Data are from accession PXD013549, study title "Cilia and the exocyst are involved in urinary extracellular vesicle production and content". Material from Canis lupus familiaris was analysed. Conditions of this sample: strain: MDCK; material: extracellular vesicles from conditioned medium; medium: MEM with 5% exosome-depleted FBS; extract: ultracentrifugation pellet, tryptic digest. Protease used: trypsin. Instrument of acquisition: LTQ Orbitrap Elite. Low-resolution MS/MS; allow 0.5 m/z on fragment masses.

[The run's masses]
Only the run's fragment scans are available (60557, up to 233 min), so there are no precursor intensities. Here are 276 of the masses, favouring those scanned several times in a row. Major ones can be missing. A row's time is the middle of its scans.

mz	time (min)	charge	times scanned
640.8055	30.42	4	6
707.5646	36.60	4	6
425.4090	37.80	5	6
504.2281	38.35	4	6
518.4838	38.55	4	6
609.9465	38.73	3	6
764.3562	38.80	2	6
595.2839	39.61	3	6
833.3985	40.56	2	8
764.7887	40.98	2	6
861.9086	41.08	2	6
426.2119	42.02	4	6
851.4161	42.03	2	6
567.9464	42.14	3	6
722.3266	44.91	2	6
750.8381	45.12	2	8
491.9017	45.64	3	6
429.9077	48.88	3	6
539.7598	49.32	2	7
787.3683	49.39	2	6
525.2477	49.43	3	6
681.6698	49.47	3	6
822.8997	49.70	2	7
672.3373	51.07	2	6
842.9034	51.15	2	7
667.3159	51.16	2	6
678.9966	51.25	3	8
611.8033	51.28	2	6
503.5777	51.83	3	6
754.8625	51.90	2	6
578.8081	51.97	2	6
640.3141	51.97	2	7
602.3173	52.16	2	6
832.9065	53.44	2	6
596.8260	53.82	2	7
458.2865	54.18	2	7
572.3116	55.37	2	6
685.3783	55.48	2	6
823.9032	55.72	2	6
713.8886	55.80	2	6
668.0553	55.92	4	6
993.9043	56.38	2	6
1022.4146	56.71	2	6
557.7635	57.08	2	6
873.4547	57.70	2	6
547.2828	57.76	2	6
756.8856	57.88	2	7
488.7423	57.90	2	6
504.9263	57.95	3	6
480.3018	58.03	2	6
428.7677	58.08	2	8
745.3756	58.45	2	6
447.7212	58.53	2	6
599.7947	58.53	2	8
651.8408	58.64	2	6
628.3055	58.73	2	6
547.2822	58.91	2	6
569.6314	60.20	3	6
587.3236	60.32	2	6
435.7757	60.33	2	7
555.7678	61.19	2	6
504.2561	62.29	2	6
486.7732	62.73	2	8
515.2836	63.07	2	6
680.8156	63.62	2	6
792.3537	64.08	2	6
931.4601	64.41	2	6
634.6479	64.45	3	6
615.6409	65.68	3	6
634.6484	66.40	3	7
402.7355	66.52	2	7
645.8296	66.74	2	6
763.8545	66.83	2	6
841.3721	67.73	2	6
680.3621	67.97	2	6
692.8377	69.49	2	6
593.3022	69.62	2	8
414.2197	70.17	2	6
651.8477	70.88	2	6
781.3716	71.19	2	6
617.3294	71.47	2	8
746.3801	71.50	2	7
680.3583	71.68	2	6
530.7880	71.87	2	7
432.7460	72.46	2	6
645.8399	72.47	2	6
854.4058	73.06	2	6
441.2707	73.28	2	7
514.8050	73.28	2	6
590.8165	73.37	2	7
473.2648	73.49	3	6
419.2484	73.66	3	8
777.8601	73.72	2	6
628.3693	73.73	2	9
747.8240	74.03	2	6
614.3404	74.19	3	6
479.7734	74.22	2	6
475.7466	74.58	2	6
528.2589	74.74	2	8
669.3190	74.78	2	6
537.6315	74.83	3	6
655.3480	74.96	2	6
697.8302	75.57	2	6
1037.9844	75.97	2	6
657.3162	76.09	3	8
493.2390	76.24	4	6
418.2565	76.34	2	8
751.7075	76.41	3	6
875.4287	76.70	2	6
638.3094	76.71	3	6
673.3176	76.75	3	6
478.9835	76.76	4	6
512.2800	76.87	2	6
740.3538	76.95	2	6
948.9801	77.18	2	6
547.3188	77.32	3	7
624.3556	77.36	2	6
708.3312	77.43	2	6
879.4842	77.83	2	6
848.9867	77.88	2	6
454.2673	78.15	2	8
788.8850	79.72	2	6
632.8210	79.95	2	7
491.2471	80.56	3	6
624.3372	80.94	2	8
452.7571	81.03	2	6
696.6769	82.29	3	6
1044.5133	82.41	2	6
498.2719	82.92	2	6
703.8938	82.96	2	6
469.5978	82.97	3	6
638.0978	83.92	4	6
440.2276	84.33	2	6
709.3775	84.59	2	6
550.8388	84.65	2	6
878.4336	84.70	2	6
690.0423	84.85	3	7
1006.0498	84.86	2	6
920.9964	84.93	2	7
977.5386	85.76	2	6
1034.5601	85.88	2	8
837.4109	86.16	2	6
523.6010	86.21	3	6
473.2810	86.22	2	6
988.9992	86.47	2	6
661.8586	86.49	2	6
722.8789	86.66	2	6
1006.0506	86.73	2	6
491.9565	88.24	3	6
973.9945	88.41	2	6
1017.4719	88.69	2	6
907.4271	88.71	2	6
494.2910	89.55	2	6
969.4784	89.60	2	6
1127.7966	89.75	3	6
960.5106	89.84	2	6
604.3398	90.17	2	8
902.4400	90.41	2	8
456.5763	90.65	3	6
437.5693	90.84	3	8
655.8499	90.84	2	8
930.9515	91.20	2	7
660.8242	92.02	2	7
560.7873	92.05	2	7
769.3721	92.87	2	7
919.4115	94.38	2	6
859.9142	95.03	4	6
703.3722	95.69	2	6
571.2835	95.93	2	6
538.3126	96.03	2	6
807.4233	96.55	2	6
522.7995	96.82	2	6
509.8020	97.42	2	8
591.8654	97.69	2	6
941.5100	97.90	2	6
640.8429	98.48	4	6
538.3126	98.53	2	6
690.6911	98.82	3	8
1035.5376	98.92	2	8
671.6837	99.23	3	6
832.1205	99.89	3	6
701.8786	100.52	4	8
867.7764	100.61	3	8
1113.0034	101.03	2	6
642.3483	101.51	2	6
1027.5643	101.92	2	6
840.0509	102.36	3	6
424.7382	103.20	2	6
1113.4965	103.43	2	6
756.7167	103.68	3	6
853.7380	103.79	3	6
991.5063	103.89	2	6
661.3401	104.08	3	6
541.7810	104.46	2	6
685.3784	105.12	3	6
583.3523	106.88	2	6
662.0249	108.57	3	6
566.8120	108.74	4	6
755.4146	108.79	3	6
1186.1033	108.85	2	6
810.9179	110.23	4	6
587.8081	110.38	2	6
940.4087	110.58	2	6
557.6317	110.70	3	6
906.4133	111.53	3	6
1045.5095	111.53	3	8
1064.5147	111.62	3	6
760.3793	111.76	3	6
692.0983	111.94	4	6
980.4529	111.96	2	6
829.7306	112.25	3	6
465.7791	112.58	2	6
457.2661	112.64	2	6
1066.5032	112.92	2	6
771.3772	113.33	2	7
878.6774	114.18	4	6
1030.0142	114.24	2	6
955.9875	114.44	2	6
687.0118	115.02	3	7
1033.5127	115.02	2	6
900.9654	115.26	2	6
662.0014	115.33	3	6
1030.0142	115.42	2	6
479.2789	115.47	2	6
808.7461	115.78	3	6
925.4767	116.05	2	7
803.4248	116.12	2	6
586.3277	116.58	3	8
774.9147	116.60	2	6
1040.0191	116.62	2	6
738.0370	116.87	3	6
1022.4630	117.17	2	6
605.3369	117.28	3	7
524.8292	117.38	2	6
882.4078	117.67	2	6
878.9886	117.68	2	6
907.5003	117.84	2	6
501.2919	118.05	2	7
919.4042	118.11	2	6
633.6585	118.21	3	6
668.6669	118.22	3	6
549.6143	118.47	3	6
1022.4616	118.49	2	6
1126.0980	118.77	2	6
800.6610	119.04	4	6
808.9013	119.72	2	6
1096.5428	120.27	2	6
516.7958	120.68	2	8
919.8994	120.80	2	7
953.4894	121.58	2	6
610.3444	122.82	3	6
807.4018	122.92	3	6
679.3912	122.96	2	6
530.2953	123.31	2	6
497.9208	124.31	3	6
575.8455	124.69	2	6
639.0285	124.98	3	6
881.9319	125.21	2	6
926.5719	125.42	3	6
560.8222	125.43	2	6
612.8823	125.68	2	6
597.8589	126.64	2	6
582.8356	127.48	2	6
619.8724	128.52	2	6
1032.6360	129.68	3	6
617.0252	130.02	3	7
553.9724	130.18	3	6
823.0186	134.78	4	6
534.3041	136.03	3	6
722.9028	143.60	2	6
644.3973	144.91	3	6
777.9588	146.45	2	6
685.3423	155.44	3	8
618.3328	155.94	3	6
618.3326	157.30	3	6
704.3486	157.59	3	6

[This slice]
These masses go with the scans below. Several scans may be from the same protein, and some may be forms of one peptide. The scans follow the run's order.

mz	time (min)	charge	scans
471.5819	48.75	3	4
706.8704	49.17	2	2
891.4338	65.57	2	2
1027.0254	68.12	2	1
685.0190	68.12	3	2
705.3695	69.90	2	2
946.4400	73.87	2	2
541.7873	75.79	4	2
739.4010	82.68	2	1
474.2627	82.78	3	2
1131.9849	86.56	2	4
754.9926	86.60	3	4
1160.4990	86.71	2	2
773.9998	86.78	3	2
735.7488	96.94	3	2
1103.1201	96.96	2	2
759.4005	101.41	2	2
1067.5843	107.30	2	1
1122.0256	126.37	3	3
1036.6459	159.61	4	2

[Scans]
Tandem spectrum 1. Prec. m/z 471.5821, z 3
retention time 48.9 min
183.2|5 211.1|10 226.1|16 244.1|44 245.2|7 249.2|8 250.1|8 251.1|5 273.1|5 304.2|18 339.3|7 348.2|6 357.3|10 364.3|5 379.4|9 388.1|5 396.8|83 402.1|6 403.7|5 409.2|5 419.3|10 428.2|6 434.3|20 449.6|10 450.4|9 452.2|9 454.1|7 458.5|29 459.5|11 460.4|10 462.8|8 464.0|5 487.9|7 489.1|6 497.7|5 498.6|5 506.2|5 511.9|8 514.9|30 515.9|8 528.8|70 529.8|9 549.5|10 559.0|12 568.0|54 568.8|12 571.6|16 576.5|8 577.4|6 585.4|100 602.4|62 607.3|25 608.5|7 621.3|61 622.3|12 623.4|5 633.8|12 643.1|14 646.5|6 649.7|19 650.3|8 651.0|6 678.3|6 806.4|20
Sequence: FRDSDGQHLLPK, confident, 99%
Source protein: 6-phosphogluconate dehydrogenase, decarboxylating (PGD, A0A8C0P5E9)
Fragment ions:
* 244.1 = y2
* 357.3 = y3
* 607.3 = y5
* 396.8 = y7++
* 497.7 = y9++
* 304.2 = b2
* 419.3 = b3
* 506.2 = b4
* 621.3 = b5
* 678.3 = b6
* 806.4 = b7
* 403.7 = b7++
* 528.8 = b9++
* 585.4 = b10++
* 226.1 = y2-H2O
* 576.5 = b10-H2O++
* 608.5 = y5 isotope
* 622.3 = b5 isotope

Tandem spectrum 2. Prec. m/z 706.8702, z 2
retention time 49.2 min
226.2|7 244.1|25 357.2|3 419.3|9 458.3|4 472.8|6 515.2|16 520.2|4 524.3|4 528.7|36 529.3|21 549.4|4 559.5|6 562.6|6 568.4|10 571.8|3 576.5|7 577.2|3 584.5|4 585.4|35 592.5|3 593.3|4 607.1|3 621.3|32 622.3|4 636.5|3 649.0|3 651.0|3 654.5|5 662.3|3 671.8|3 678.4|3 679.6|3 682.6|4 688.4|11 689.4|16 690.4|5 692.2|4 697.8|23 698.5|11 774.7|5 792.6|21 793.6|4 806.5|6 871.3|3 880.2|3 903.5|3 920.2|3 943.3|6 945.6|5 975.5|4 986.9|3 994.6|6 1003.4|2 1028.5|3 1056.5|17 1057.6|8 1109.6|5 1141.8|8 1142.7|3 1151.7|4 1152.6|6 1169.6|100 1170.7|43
Same neutral mass as scan 1, in a different charge state and at about the same time. Shared peaks include that scan's b3, b5, b6, b7, b9++, b10++, y2 and y3.
Sequence: FRDSDGQHLLPK, confident, 99%
Source protein: 6-phosphogluconate dehydrogenase, decarboxylating (PGD, A0A8C0P5E9)
Fragment ions:
* 244.1 = y2
* 357.2 = y3
* 792.6 = y7
* 994.6 = y9
* 1109.6 = y10
* 419.3 = b3
* 621.3 = b5
* 678.4 = b6
* 806.5 = b7
* 1056.5 = b9
* 528.7 = b9++
* 1169.6 = b10
* 585.4 = b10++
* 226.2 = y2-H2O
* 1152.6 = b10-NH3
* 593.3 = a5
* 697.8 = precursor-H2O++
* 622.3 = b5 isotope
* 793.6 = y7 isotope
* 1057.6 = b9 isotope
* 1170.7 = b10 isotope

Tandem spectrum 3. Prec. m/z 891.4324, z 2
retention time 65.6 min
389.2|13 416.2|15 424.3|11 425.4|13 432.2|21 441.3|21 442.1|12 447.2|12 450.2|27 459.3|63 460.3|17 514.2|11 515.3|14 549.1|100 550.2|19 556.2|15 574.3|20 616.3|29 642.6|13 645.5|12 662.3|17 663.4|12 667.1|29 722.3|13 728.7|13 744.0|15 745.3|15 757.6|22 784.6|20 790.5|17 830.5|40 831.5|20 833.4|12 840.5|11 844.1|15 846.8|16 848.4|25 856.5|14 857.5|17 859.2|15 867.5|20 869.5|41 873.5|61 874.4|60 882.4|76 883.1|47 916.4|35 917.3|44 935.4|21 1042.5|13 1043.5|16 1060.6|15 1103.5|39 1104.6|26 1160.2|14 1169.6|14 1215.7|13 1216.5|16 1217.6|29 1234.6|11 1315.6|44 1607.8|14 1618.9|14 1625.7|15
Sequence: [Carbamidomethyl]-YTQVLWSGSEDQRR, leaning, 70% / other, doubtful, 30%
Source protein: Integrin subunit alpha 3 (ITGA3, A0A8C0S8I9), if the peptide is right
Fragment ions:
* 459.3 = y3
* 574.3 = y4
* 424.3 = y7++
* 667.1 = y11++
* 450.2 = b3
* 549.1 = b4
* 662.3 = b5
* 848.4 = b6
* 935.4 = b7
* 1607.8 = b13
* 441.3 = y3-H2O
* 1103.5 = y9-NH3
* 1315.6 = y11-NH3
* 432.2 = b3-H2O
* 830.5 = b6-H2O
* 882.4 = precursor-H2O++
* 460.3 = y3 isotope
* 550.2 = b4 isotope
* 831.5 = b6-H2O isotope
* 1104.6 = y9-NH3 isotope

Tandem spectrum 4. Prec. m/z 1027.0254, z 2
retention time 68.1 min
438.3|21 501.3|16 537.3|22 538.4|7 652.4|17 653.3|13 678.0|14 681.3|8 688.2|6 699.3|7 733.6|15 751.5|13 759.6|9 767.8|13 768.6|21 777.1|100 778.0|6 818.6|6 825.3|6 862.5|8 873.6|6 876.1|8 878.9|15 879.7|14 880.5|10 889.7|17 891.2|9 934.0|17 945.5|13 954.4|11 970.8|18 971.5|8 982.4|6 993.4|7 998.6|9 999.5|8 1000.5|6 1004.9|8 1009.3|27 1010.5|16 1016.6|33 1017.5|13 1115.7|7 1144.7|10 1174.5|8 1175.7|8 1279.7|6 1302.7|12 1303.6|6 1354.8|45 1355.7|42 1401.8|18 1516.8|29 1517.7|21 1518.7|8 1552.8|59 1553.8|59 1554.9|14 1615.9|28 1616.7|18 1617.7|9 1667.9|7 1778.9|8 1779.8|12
Sequence: LGQSDPTPLQHQVDVYQK, confident, 99%
Source protein: transketolase (TKT, A0A8P0P403)
Fragment ions:
* 438.3 = y3
* 537.3 = y4
* 652.4 = y5
* 751.5 = y6
* 1016.6 = y8
* 1144.7 = y9
* 1354.8 = y11
* 678.0 = y11++
* 1552.8 = y13
* 777.1 = y13++
* 1667.9 = y14
* 970.8 = y17++
* 501.3 = b5
* 699.3 = b7
* 1302.7 = b12
* 1401.8 = b13
* 1516.8 = b14
* 1615.9 = b15
* 1778.9 = b16
* 862.5 = y7-NH3
* 998.6 = y8-H2O
* 681.3 = b7-H2O
* 538.4 = y4 isotope
* 1017.5 = y8 isotope
* 1303.6 = b12 isotope
* 1355.7 = y11 isotope
* 1517.7 = b14 isotope
* 1553.8 = y13 isotope
* 1616.7 = b15 isotope
* 1779.8 = b16 isotope

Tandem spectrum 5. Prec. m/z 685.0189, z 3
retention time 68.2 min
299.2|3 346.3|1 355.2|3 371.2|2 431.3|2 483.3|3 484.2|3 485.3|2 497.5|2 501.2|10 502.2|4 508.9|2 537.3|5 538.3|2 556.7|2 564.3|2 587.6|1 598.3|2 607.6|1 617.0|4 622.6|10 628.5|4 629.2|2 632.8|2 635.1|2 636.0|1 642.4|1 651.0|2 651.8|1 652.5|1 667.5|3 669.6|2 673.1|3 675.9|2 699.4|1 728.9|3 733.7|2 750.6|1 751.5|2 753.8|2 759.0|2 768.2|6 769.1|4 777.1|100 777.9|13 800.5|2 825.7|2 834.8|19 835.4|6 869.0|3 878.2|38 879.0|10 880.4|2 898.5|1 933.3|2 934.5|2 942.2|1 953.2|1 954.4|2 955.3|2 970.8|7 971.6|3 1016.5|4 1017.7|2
Same neutral mass as scan 4, at another charge and at about the same time. Recurring here: scan 4's b5, y4, y8 and y13++.
Sequence: LGQSDPTPLQHQVDVYQK, confident, 99%
Source protein: transketolase (TKT, A0A8P0P403)
Fragment ions:
* 537.3 = y4
* 1016.5 = y8
* 777.1 = y13++
* 834.8 = y14++
* 878.2 = y15++
* 299.2 = b3
* 501.2 = b5
* 759.0 = b14++
* 483.3 = b5-H2O
* 622.6 = y16-H2O+++ or y16-NH3+++
* 502.2 = b5 isotope
* 538.3 = y4 isotope

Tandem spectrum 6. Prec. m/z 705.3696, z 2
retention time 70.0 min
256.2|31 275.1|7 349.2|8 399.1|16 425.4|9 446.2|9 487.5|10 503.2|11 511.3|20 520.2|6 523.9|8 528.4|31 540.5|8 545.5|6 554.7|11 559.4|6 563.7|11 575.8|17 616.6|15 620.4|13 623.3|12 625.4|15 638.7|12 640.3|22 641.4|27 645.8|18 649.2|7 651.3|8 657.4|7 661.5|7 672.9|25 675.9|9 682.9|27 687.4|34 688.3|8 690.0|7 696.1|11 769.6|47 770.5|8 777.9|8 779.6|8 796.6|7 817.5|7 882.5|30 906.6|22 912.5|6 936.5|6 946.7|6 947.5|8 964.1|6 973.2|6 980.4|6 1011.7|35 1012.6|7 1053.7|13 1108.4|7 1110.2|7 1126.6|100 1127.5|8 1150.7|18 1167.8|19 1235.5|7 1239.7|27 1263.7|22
Sequence: [Carbamidomethyl]-ILDEIEEHNIK, fairly confident, 85% / other, doubtful, 15%
Source protein: Septin-2 (LOC119868838, A0A8C0PL03)
Fragment ions:
* 511.3 = y4
* 640.3 = y5
* 769.6 = y6
* 882.5 = y7
* 1011.7 = y8
* 1126.6 = y9
* 563.7 = y9++
* 1239.7 = y10
* 620.4 = y10++
* 399.1 = b3
* 528.4 = b4
* 641.4 = b5
* 1150.7 = b9
* 575.8 = b9++
* 1263.7 = b10
* 256.2 = a2
* 1012.6 = y8 isotope
* 1127.5 = y9 isotope

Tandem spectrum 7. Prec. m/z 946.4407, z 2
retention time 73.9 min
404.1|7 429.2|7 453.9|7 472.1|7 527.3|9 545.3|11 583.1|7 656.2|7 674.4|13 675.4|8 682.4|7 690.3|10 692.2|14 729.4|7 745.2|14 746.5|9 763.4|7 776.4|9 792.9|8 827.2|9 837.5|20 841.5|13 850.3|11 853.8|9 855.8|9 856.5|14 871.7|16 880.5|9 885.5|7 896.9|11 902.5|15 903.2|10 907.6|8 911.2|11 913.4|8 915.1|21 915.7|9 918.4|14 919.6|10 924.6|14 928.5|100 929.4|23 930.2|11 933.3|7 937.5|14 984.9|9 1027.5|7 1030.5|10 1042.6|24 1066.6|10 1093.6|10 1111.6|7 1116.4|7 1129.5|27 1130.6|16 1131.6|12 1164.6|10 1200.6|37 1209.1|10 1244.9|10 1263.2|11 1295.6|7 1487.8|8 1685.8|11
Sequence: SPSDSSMASTPVAEQIER, fairly confident, 90%
Source protein: Drebrin (DBN1, A0A8I3N7X4)
Fragment ions:
* 545.3 = y4
* 674.4 = y5
* 1042.6 = y9
* 1129.5 = y10
* 1200.6 = y11
* 903.2 = y17++
* 692.2 = b7
* 763.4 = b8
* 850.3 = b9
* 527.3 = y4-H2O
* 656.2 = y5-H2O
* 1111.6 = y10-H2O
* 1487.8 = y14-H2O
* 933.3 = b10-H2O
* 1030.5 = b11-H2O
* 745.2 = b8-H2O or y6
* 937.5 = precursor-H2O++
* 1130.6 = y10 isotope

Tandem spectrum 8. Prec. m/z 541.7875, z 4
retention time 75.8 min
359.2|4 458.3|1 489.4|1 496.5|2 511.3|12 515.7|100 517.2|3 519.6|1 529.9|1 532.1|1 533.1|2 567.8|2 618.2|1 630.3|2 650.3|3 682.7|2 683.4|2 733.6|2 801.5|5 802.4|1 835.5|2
Sequence: SPTTQSPKGAPTPQTVAPPSSK, tentative, 60% / other, tentative, 40%
Source protein: Nascent polypeptide associated complex subunit alpha (NACA, A0A8P0PFB6), if the peptide is right
Fragment ions:
* 733.6 = y15++
* 359.2 = a4
* 515.7 = y16-H2O+++ or y5

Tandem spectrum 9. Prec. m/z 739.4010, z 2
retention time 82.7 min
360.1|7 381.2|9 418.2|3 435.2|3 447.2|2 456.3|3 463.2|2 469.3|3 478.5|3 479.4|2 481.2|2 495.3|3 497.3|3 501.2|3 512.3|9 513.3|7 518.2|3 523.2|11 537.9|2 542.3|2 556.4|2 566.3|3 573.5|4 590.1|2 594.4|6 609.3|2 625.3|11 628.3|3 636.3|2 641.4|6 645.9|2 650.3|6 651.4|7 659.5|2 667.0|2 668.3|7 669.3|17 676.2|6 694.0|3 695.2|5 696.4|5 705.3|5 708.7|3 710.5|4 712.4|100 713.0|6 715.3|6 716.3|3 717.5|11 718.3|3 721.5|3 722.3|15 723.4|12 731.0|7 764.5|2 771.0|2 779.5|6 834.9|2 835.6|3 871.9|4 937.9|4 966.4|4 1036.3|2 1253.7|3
Sequence: [Carbamidomethyl]-APAEFAALHGPALR, doubtful, 30% / other, leaning, 70%
Source protein: Tubulin--tyrosine ligase-like protein 12 SET-like domain-containing protein (A0A8C0YXI2), if the peptide is right
Fragment ions:
* 456.3 = y4
* 650.3 = y6
* 715.3 = b7
* 495.3 = y5-H2O
* 716.3 = b7 isotope

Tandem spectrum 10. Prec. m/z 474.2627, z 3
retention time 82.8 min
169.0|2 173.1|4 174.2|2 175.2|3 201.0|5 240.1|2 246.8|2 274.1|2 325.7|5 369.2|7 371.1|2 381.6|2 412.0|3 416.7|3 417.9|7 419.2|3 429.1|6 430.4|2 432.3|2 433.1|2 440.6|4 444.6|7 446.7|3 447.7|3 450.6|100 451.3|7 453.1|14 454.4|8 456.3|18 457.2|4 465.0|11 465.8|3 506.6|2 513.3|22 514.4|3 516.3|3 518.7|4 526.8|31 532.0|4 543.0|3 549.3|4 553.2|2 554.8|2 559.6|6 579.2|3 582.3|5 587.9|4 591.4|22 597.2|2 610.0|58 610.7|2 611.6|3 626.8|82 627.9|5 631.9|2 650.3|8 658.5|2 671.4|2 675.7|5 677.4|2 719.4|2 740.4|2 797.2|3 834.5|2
Sequence: APAEFAALHGPALR, confident, 99%
Source protein: Tubulin--tyrosine ligase-like protein 12 SET-like domain-containing protein (A0A8C0YXI2)
Fragment ions:
* 175.2 = y1
* 456.3 = y4
* 513.3 = y5
* 650.3 = y6
* 834.5 = y8
* 453.1 = y9++
* 526.8 = y10++
* 591.4 = y11++
* 626.8 = y12++
* 450.6 = y13+++
* 169.0 = b2
* 240.1 = b3
* 369.2 = b4
* 516.3 = b5
* 457.2 = y4 isotope
* 514.4 = y5 isotope

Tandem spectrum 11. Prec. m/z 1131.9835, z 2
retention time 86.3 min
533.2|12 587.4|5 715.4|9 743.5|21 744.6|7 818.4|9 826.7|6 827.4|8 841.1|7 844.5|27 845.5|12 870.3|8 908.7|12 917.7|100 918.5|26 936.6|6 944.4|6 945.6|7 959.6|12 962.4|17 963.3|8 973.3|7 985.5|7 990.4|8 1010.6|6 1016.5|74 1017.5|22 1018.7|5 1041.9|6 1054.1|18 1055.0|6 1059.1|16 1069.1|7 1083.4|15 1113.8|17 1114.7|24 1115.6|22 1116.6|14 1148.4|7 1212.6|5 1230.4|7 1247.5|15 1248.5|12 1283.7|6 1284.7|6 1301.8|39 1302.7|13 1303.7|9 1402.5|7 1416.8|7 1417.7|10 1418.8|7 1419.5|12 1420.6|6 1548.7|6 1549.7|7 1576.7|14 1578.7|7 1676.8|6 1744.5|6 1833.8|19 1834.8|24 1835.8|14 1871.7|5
Sequence: VGSGEPC[Carbamidomethyl]C[Carbamidomethyl]DWVGDEGAGHFVK, confident, 99%
Source protein: 6-phosphogluconate dehydrogenase, decarboxylating (PGD, A0A8C0P5E9)
Fragment ions:
* 587.4 = y5
* 715.4 = y7
* 844.5 = y8
* 959.6 = y9
* 1016.5 = y10
* 1115.6 = y11
* 1301.8 = y12
* 1416.8 = y13
* 1576.7 = y14
* 1833.8 = y16
* 917.7 = y16++
* 1010.6 = y18++
* 1054.1 = y19++
* 962.4 = b9
* 1148.4 = b10
* 1247.5 = b11
* 1419.5 = b13
* 1548.7 = b14
* 1676.8 = b16
* 1059.1 = b20++
* 827.4 = y8-NH3
* 1283.7 = y12-H2O
* 908.7 = y16-H2O++
* 944.4 = b9-H2O
* 845.5 = y8 isotope
* 963.3 = b9 isotope
* 1017.5 = y10 isotope
* 1116.6 = y11 isotope
* 1248.5 = b11 isotope
* 1302.7 = y12 isotope
* 1420.6 = b13 isotope
* 1549.7 = b14 isotope
* 1834.8 = y16 isotope

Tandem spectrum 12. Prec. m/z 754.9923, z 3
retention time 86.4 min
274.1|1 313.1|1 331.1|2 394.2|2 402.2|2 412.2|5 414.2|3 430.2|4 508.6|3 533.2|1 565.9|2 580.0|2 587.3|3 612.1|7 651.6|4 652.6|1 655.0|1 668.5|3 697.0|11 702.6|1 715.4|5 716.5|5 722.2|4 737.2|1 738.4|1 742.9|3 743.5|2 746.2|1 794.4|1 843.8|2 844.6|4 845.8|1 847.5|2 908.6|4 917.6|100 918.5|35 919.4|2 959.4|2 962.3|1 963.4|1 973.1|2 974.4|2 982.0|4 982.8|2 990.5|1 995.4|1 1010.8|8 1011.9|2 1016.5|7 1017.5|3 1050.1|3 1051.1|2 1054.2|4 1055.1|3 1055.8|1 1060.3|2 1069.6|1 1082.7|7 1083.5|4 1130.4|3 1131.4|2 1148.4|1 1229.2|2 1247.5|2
Same neutral mass as scan 11, in a different charge state and at about the same time. Shared peaks include scan 11's b10, b11, y5, y7, y10, y16++ and y19++.
Sequence: VGSGEPC[Carbamidomethyl]C[Carbamidomethyl]DWVGDEGAGHFVK, confident, 99%
Source protein: 6-phosphogluconate dehydrogenase, decarboxylating (PGD, A0A8C0P5E9)
Fragment ions:
* 587.3 = y5
* 715.4 = y7
* 1016.5 = y10
* 651.6 = y12++
* 917.6 = y16++
* 982.0 = y17++
* 1054.2 = y19++
* 1082.7 = y20++
* 430.2 = b5
* 1148.4 = b10
* 1247.5 = b11
* 697.0 = y19-H2O+++
* 412.2 = b5-H2O
* 1130.4 = b10-H2O
* 565.9 = b10-H2O++
* 402.2 = a5
* 1017.5 = y10 isotope
* 1131.4 = b10-H2O isotope

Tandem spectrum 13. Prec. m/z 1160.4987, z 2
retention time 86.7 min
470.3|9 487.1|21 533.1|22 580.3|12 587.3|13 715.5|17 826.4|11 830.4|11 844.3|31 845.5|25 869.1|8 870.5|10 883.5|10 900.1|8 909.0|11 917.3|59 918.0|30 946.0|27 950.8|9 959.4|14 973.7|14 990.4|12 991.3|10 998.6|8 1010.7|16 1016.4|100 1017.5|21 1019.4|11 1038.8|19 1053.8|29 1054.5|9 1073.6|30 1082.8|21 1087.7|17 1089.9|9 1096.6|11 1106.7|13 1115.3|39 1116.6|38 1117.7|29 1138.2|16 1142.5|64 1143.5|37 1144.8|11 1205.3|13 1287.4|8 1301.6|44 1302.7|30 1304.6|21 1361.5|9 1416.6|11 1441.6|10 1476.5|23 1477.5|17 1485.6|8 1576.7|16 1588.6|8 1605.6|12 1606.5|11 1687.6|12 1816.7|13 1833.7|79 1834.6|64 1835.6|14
Relative to scan 12, this peptide measures about 57.03 Da heavier. The peaks in common include scan 12's y5, y10, y16++ and y19++. Shifted by that mass: that scan's b5 to 487.1, b10 to 1205.3, b11 to 1304.6.
Sequence: [Carbamidomethyl]-VGSGEPC[Carbamidomethyl]C[Carbamidomethyl]DWVGDEGAGHFVK, leaning, 65% / VGSGE[Carbamidomethyl]PC[Carbamidomethyl]C[Carbamidomethyl]DWVGDEGAGHFVK, doubtful, 5% / other, doubtful, 30%
Same sequence; the site is what is uncertain.
Source protein: 6-phosphogluconate dehydrogenase, decarboxylating (PGD, A0A8C0P5E9), if the peptide is right
Fragment ions (best match):
* 587.3 = y5
* 844.3 = y8
* 959.4 = y9
* 1016.4 = y10
* 1115.3 = y11
* 1301.6 = y12
* 1416.6 = y13
* 1576.7 = y14
* 869.1 = y15++
* 1833.7 = y16
* 917.3 = y16++
* 1053.8 = y19++
* 487.1 = b5
* 1019.4 = b9
* 1205.3 = b10
* 1304.6 = b11
* 1361.5 = b12
* 1476.5 = b13
* 1605.6 = b14
* 826.4 = y8-H2O
* 1816.7 = y16-NH3
* 1017.5 = y10 isotope
* 1302.7 = y12 isotope
* 1477.5 = b13 isotope
* 1606.5 = b14 isotope
* 1834.6 = y16 isotope

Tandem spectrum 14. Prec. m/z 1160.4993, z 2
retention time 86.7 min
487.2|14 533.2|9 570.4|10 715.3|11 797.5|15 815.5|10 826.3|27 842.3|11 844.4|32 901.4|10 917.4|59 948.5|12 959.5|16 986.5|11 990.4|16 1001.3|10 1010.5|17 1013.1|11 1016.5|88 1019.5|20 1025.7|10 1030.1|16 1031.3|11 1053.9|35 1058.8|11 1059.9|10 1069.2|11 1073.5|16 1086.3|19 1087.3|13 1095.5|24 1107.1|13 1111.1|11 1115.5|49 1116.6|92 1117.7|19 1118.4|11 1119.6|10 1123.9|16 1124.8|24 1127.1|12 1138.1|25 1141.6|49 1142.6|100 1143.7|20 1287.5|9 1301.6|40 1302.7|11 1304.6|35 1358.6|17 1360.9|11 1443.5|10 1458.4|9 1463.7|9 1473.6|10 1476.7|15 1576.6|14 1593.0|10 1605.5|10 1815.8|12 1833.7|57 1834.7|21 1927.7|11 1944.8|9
Compared with scan 12, this peptide measures about 57.03 Da heavier. Recurring here: that scan's y7, y10, y16++ and y19++. Moved by the same mass, divided by the ion's charge: that scan's b5 to 487.2, b11 to 1304.6, y17++ to 1010.5 (y18++ here).
Sequence: [Carbamidomethyl]-VGSGEPC[Carbamidomethyl]C[Carbamidomethyl]DWVGDEGAGHFVK, tentative, 60% / other, tentative, 40%
Source protein: 6-phosphogluconate dehydrogenase, decarboxylating (PGD, A0A8C0P5E9), if the peptide is right
Fragment ions:
* 715.3 = y7
* 844.4 = y8
* 959.5 = y9
* 1016.5 = y10
* 1115.5 = y11
* 1301.6 = y12
* 1576.6 = y14
* 1833.7 = y16
* 917.4 = y16++
* 1010.5 = y18++
* 1053.9 = y19++
* 487.2 = b5
* 1019.5 = b9
* 1304.6 = b11
* 1605.5 = b14
* 1927.7 = b18
* 1815.8 = y16-H2O
* 1944.8 = y17-H2O
* 1073.5 = y20-H2O++
* 1001.3 = b9-H2O
* 1302.7 = y12 isotope
* 1834.7 = y16 isotope

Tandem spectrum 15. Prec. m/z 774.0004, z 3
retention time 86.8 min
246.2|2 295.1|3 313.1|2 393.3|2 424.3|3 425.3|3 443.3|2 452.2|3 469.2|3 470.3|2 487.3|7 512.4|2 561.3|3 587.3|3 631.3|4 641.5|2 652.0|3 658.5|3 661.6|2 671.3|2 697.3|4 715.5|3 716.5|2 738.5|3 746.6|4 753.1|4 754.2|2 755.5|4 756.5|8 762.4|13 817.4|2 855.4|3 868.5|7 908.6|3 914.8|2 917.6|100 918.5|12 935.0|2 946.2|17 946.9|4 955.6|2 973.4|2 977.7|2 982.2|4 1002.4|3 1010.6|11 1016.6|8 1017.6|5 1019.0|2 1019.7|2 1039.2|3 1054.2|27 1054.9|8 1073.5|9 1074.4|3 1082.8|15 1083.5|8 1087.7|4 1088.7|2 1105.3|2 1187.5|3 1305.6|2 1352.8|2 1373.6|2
Relative to scan 12, the neutral mass is about 57.02 Da heavier. The peaks in common include scan 12's y5, y7, y10, y16++, y17++, y19++ and y20++. Moved by the same mass: scan 12's b5 to 487.3.
Sequence: [Carbamidomethyl]-VGSGEPC[Carbamidomethyl]C[Carbamidomethyl]DWVGDEGAGHFVK, leaning, 75% / other, doubtful, 25%
Source protein: 6-phosphogluconate dehydrogenase, decarboxylating (PGD, A0A8C0P5E9), if the peptide is right
Fragment ions:
* 246.2 = y2
* 393.3 = y3
* 587.3 = y5
* 658.5 = y6
* 715.5 = y7
* 1016.6 = y10
* 917.6 = y16++
* 982.2 = y17++
* 1010.6 = y18++
* 1054.2 = y19++
* 1082.8 = y20++
* 487.3 = b5
* 1087.7 = b20++
* 512.4 = y4-H2O
* 1073.5 = y20-H2O++
* 469.2 = b5-H2O
* 1187.5 = b10-H2O
* 1017.6 = y10 isotope

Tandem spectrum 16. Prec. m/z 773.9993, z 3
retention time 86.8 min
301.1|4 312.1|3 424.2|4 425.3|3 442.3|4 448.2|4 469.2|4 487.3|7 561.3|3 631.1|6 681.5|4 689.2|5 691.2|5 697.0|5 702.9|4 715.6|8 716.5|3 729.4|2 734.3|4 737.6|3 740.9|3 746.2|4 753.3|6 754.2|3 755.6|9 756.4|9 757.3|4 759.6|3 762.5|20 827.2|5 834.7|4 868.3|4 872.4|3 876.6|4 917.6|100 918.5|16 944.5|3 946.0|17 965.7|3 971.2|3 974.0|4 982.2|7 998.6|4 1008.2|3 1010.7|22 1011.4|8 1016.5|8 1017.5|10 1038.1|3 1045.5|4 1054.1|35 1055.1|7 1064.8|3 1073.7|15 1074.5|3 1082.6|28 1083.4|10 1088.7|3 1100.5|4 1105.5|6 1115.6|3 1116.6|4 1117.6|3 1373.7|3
Sequence: [Carbamidomethyl]-VGSGEPC[Carbamidomethyl]C[Carbamidomethyl]DWVGDEGAGHFVK, doubtful, 35% / other, leaning, 65%
Source protein: 6-phosphogluconate dehydrogenase, decarboxylating (PGD, A0A8C0P5E9), if the peptide is right
Fragment ions:
* 715.6 = y7
* 1016.5 = y10
* 1115.6 = y11
* 917.6 = y16++
* 982.2 = y17++
* 1010.7 = y18++
* 1054.1 = y19++
* 1082.6 = y20++
* 301.1 = b3
* 487.3 = b5
* 681.5 = b12++
* 1038.1 = b19++
* 1073.7 = y20-H2O++
* 469.2 = b5-H2O
* 716.5 = y7 isotope

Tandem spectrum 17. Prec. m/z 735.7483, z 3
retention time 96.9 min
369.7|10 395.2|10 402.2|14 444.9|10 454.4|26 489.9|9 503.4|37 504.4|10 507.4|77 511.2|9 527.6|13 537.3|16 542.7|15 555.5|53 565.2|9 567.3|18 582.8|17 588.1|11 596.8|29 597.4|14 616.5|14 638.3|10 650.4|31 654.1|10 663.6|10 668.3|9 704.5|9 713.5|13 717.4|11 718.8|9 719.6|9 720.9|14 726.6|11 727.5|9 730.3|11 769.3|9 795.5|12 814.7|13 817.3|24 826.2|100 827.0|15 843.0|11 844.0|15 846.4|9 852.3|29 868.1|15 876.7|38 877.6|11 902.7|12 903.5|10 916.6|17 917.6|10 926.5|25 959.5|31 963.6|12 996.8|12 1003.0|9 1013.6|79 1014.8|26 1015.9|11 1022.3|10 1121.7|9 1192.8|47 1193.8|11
Sequence: KILVTPPQEDAPSVNITNIR, confident, 99%
Source protein: transketolase (TKT, A0A8P0P403)
Fragment ions:
* 402.2 = y3
* 503.4 = y4
* 616.5 = y5
* 916.6 = y8
* 1013.6 = y9
* 507.4 = y9++
* 826.2 = y15++
* 876.7 = y16++
* 454.4 = b4
* 555.5 = b5
* 1121.7 = b10
* 1192.8 = b11
* 795.5 = b15++
* 852.3 = b16++
* 902.7 = b17++
* 959.5 = b18++
* 713.5 = y6-NH3
* 588.1 = b11-H2O++
* 504.4 = y4 isotope
* 917.6 = y8 isotope
* 1014.8 = y9 isotope
* 1193.8 = b11 isotope

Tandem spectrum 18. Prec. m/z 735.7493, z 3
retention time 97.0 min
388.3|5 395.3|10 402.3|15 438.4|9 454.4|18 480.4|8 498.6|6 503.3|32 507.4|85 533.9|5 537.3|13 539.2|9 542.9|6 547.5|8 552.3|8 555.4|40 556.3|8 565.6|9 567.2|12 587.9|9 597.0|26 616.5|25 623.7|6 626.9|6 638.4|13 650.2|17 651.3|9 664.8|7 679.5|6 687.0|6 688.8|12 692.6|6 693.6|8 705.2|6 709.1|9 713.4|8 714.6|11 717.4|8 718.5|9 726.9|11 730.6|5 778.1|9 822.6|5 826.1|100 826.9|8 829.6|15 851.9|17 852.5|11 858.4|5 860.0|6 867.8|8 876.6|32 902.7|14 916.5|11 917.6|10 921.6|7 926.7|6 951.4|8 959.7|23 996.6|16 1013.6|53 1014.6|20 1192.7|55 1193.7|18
The same precursor as scan 17 and at about the same time. The peaks in common include that scan's y3, y4, y5, y8, y9, y9++, y15++ and y16++.
Sequence: KILVTPPQEDAPSVNITNIR, confident, 99%
Source protein: transketolase (TKT, A0A8P0P403)
Fragment ions:
* 402.3 = y3
* 503.3 = y4
* 616.5 = y5
* 730.6 = y6
* 829.6 = y7
* 916.5 = y8
* 1013.6 = y9
* 507.4 = y9++
* 542.9 = y10++
* 664.8 = y12++
* 826.1 = y15++
* 876.6 = y16++
* 454.4 = b4
* 555.4 = b5
* 1192.7 = b11
* 597.0 = b11++
* 688.8 = b13++
* 851.9 = b16++
* 902.7 = b17++
* 959.7 = b18++
* 713.4 = y6-NH3
* 996.6 = y9-NH3
* 533.9 = y10-H2O++
* 537.3 = b5-H2O
* 552.3 = b10-H2O++
* 587.9 = b11-H2O++
* 556.3 = b5 isotope
* 1014.6 = y9 isotope
* 1193.7 = b11 isotope

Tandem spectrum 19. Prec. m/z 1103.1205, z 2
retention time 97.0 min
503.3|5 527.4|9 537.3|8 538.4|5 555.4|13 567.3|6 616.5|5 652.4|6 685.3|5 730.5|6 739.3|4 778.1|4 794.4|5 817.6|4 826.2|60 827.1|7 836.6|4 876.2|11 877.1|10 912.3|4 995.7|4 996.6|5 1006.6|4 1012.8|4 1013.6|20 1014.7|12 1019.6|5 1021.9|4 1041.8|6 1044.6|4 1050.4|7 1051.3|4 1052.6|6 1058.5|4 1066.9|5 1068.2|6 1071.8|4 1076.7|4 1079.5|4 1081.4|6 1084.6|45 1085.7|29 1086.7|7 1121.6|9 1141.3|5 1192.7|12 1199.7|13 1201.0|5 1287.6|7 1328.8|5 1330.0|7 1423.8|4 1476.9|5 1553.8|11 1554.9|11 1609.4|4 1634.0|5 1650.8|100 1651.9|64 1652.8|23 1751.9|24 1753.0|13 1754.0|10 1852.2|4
The same neutral mass as scan 18, in a different charge state and at about the same time. Shared peaks include that scan's b5, b11, y4, y5, y6, y9 and y15++.
Sequence: KILVTPPQEDAPSVNITNIR, confident, 99%
Source protein: transketolase (TKT, A0A8P0P403)
Fragment ions:
* 503.3 = y4
* 616.5 = y5
* 730.5 = y6
* 1013.6 = y9
* 1084.6 = y10
* 1199.7 = y11
* 1328.8 = y12
* 1553.8 = y14
* 1650.8 = y15
* 826.2 = y15++
* 1751.9 = y16
* 555.4 = b5
* 652.4 = b6
* 1006.6 = b9
* 1121.6 = b10
* 1192.7 = b11
* 996.6 = y9-NH3
* 537.3 = b5-H2O
* 527.4 = a5
* 1014.7 = y9 isotope
* 1085.7 = y10 isotope
* 1554.9 = y14 isotope
* 1651.9 = y15 isotope
* 1753.0 = y16 isotope

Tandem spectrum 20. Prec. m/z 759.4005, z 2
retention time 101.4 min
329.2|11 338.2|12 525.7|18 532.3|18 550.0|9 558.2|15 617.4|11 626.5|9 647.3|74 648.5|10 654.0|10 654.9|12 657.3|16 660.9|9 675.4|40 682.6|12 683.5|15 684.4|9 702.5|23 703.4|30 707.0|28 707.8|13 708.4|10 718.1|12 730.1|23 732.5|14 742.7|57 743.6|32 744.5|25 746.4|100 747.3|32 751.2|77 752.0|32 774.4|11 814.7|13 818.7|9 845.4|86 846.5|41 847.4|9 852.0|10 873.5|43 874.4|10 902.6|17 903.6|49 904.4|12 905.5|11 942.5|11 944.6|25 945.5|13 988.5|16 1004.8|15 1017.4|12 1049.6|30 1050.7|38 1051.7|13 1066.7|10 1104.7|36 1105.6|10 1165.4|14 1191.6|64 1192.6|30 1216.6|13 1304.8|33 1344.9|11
Sequence: NPGSLFGYSVALHR, fairly confident, 90%
Source protein: Integrin subunit alpha 3 (ITGA3, A0A8C0S8I9)
Fragment ions:
* 682.6 = y6
* 845.4 = y7
* 902.6 = y8
* 1049.6 = y9
* 654.0 = y12++
* 702.5 = y13++
* 338.2 = b4-H2O
* 751.2 = precursor-NH3++
* 846.5 = y7 isotope

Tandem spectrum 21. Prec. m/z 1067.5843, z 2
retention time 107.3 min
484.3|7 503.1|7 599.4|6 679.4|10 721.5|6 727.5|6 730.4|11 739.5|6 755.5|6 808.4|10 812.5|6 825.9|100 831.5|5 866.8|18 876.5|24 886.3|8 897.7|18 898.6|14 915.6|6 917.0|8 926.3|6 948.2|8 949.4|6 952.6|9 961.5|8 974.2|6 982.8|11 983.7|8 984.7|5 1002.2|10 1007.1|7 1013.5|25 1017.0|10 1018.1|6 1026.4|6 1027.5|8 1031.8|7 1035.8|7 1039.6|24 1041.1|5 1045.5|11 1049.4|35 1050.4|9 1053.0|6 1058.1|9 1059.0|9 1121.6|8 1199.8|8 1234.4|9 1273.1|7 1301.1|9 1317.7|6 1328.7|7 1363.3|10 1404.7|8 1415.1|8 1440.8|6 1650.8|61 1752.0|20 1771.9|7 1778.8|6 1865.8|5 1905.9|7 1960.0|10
Compared with scan 17, this peptide measures about 71.07 Da lighter. Recurring here: scan 17's y4, y9, y15++ and y16++. Shifted by that mass: scan 17's b5 to 484.3 (b4 here), b11 to 1121.6 (b10 here).
Sequence: [Carbamidomethyl]-ILVTPPQEDAPSVNITNIR, fairly confident, 85% / other, doubtful, 15%
Source protein: transketolase (TKT, A0A8P0P403)
Fragment ions:
* 503.1 = y4
* 730.4 = y6
* 1013.5 = y9
* 1199.8 = y11
* 1328.7 = y12
* 1650.8 = y15
* 825.9 = y15++
* 1752.0 = y16
* 876.5 = y16++
* 982.8 = y18++
* 484.3 = b4
* 1121.6 = b10
* 1404.7 = b13
* 1960.0 = b18
* 599.4 = y5-NH3
* 812.5 = y7-NH3
* 917.0 = y17-H2O++

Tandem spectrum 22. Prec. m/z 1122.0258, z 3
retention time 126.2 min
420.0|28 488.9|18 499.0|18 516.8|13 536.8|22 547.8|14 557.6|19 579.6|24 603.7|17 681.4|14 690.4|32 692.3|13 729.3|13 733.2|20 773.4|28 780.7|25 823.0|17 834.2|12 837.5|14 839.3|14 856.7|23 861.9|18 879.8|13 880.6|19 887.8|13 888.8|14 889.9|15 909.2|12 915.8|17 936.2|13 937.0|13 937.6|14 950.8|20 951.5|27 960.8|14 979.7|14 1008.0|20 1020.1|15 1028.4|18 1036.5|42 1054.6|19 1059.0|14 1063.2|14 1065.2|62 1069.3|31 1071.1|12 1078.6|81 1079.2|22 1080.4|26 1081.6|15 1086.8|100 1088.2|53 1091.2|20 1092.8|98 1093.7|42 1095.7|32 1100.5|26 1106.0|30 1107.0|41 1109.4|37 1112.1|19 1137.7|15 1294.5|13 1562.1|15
Sequence: not identified

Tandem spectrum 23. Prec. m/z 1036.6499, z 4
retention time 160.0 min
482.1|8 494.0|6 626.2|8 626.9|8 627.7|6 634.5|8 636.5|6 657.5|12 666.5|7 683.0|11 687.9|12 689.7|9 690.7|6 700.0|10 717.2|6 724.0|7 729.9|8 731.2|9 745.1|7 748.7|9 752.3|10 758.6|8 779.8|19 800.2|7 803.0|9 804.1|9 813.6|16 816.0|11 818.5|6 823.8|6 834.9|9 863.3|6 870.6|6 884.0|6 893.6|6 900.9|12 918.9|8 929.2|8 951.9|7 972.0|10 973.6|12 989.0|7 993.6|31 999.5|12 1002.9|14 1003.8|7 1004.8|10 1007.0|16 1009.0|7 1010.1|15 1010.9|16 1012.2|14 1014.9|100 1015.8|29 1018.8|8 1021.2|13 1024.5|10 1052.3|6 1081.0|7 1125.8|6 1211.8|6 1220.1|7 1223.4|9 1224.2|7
Sequence: no peptide assigned

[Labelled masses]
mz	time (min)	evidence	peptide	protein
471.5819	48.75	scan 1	FRDSDGQHLLPK	PGD
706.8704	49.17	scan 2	FRDSDGQHLLPK	PGD
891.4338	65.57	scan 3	[Carbamidomethyl]-YTQVLWSGSEDQRR (uncertain)	ITGA3, if the peptide is right
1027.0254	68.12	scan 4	LGQSDPTPLQHQVDVYQK	TKT
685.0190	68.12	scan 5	LGQSDPTPLQHQVDVYQK	TKT
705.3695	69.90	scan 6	[Carbamidomethyl]-ILDEIEEHNIK	Septin-2 (A0A8C0PL03)
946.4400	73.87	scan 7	SPSDSSMASTPVAEQIER	DBN1
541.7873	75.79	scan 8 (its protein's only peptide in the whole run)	SPTTQSPKGAPTPQTVAPPSSK (uncertain)	NACA, if the peptide is right (rests on one peptide)
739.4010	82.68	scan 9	[Carbamidomethyl]-APAEFAALHGPALR (only a guess)	Tubulin--tyrosine ligase-like protein 12 SET-like domain-containing protein (A0A8C0YXI2), if the peptide is right
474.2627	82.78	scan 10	APAEFAALHGPALR	Tubulin--tyrosine ligase-like protein 12 SET-like domain-containing protein (A0A8C0YXI2)
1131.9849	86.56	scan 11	VGSGEPC[Carbamidomethyl]C[Carbamidomethyl]DWVGDEGAGHFVK	PGD
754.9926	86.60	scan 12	VGSGEPC[Carbamidomethyl]C[Carbamidomethyl]DWVGDEGAGHFVK	PGD
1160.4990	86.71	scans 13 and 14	[Carbamidomethyl]-VGSGEPC[Carbamidomethyl]C[Carbamidomethyl]DWVGDEGAGHFVK (uncertain)	PGD, if the peptide is right
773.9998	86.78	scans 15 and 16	[Carbamidomethyl]-VGSGEPC[Carbamidomethyl]C[Carbamidomethyl]DWVGDEGAGHFVK (uncertain)	PGD, if the peptide is right
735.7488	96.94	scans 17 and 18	KILVTPPQEDAPSVNITNIR	TKT
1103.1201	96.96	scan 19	KILVTPPQEDAPSVNITNIR	TKT
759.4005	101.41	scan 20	NPGSLFGYSVALHR	ITGA3
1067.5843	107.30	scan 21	[Carbamidomethyl]-ILVTPPQEDAPSVNITNIR	TKT
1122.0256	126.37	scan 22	unassigned	-
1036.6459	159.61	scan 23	unassigned	-

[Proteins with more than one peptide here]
- Scans 1, 2, 11 and 12: 2 peptides of 6-phosphogluconate dehydrogenase, decarboxylating (PGD, A0A8C0P5E9). These scans cover residues 164-184 and 242-253 of its 483 residues. Scans 13, 14, 15 and 16 may belong here too.
- Scans 4, 5, 17, 18, 19 and 21: 3 peptides of transketolase (TKT, A0A8P0P403). These scans cover residues 263-280 and 359-378 of its 715 residues.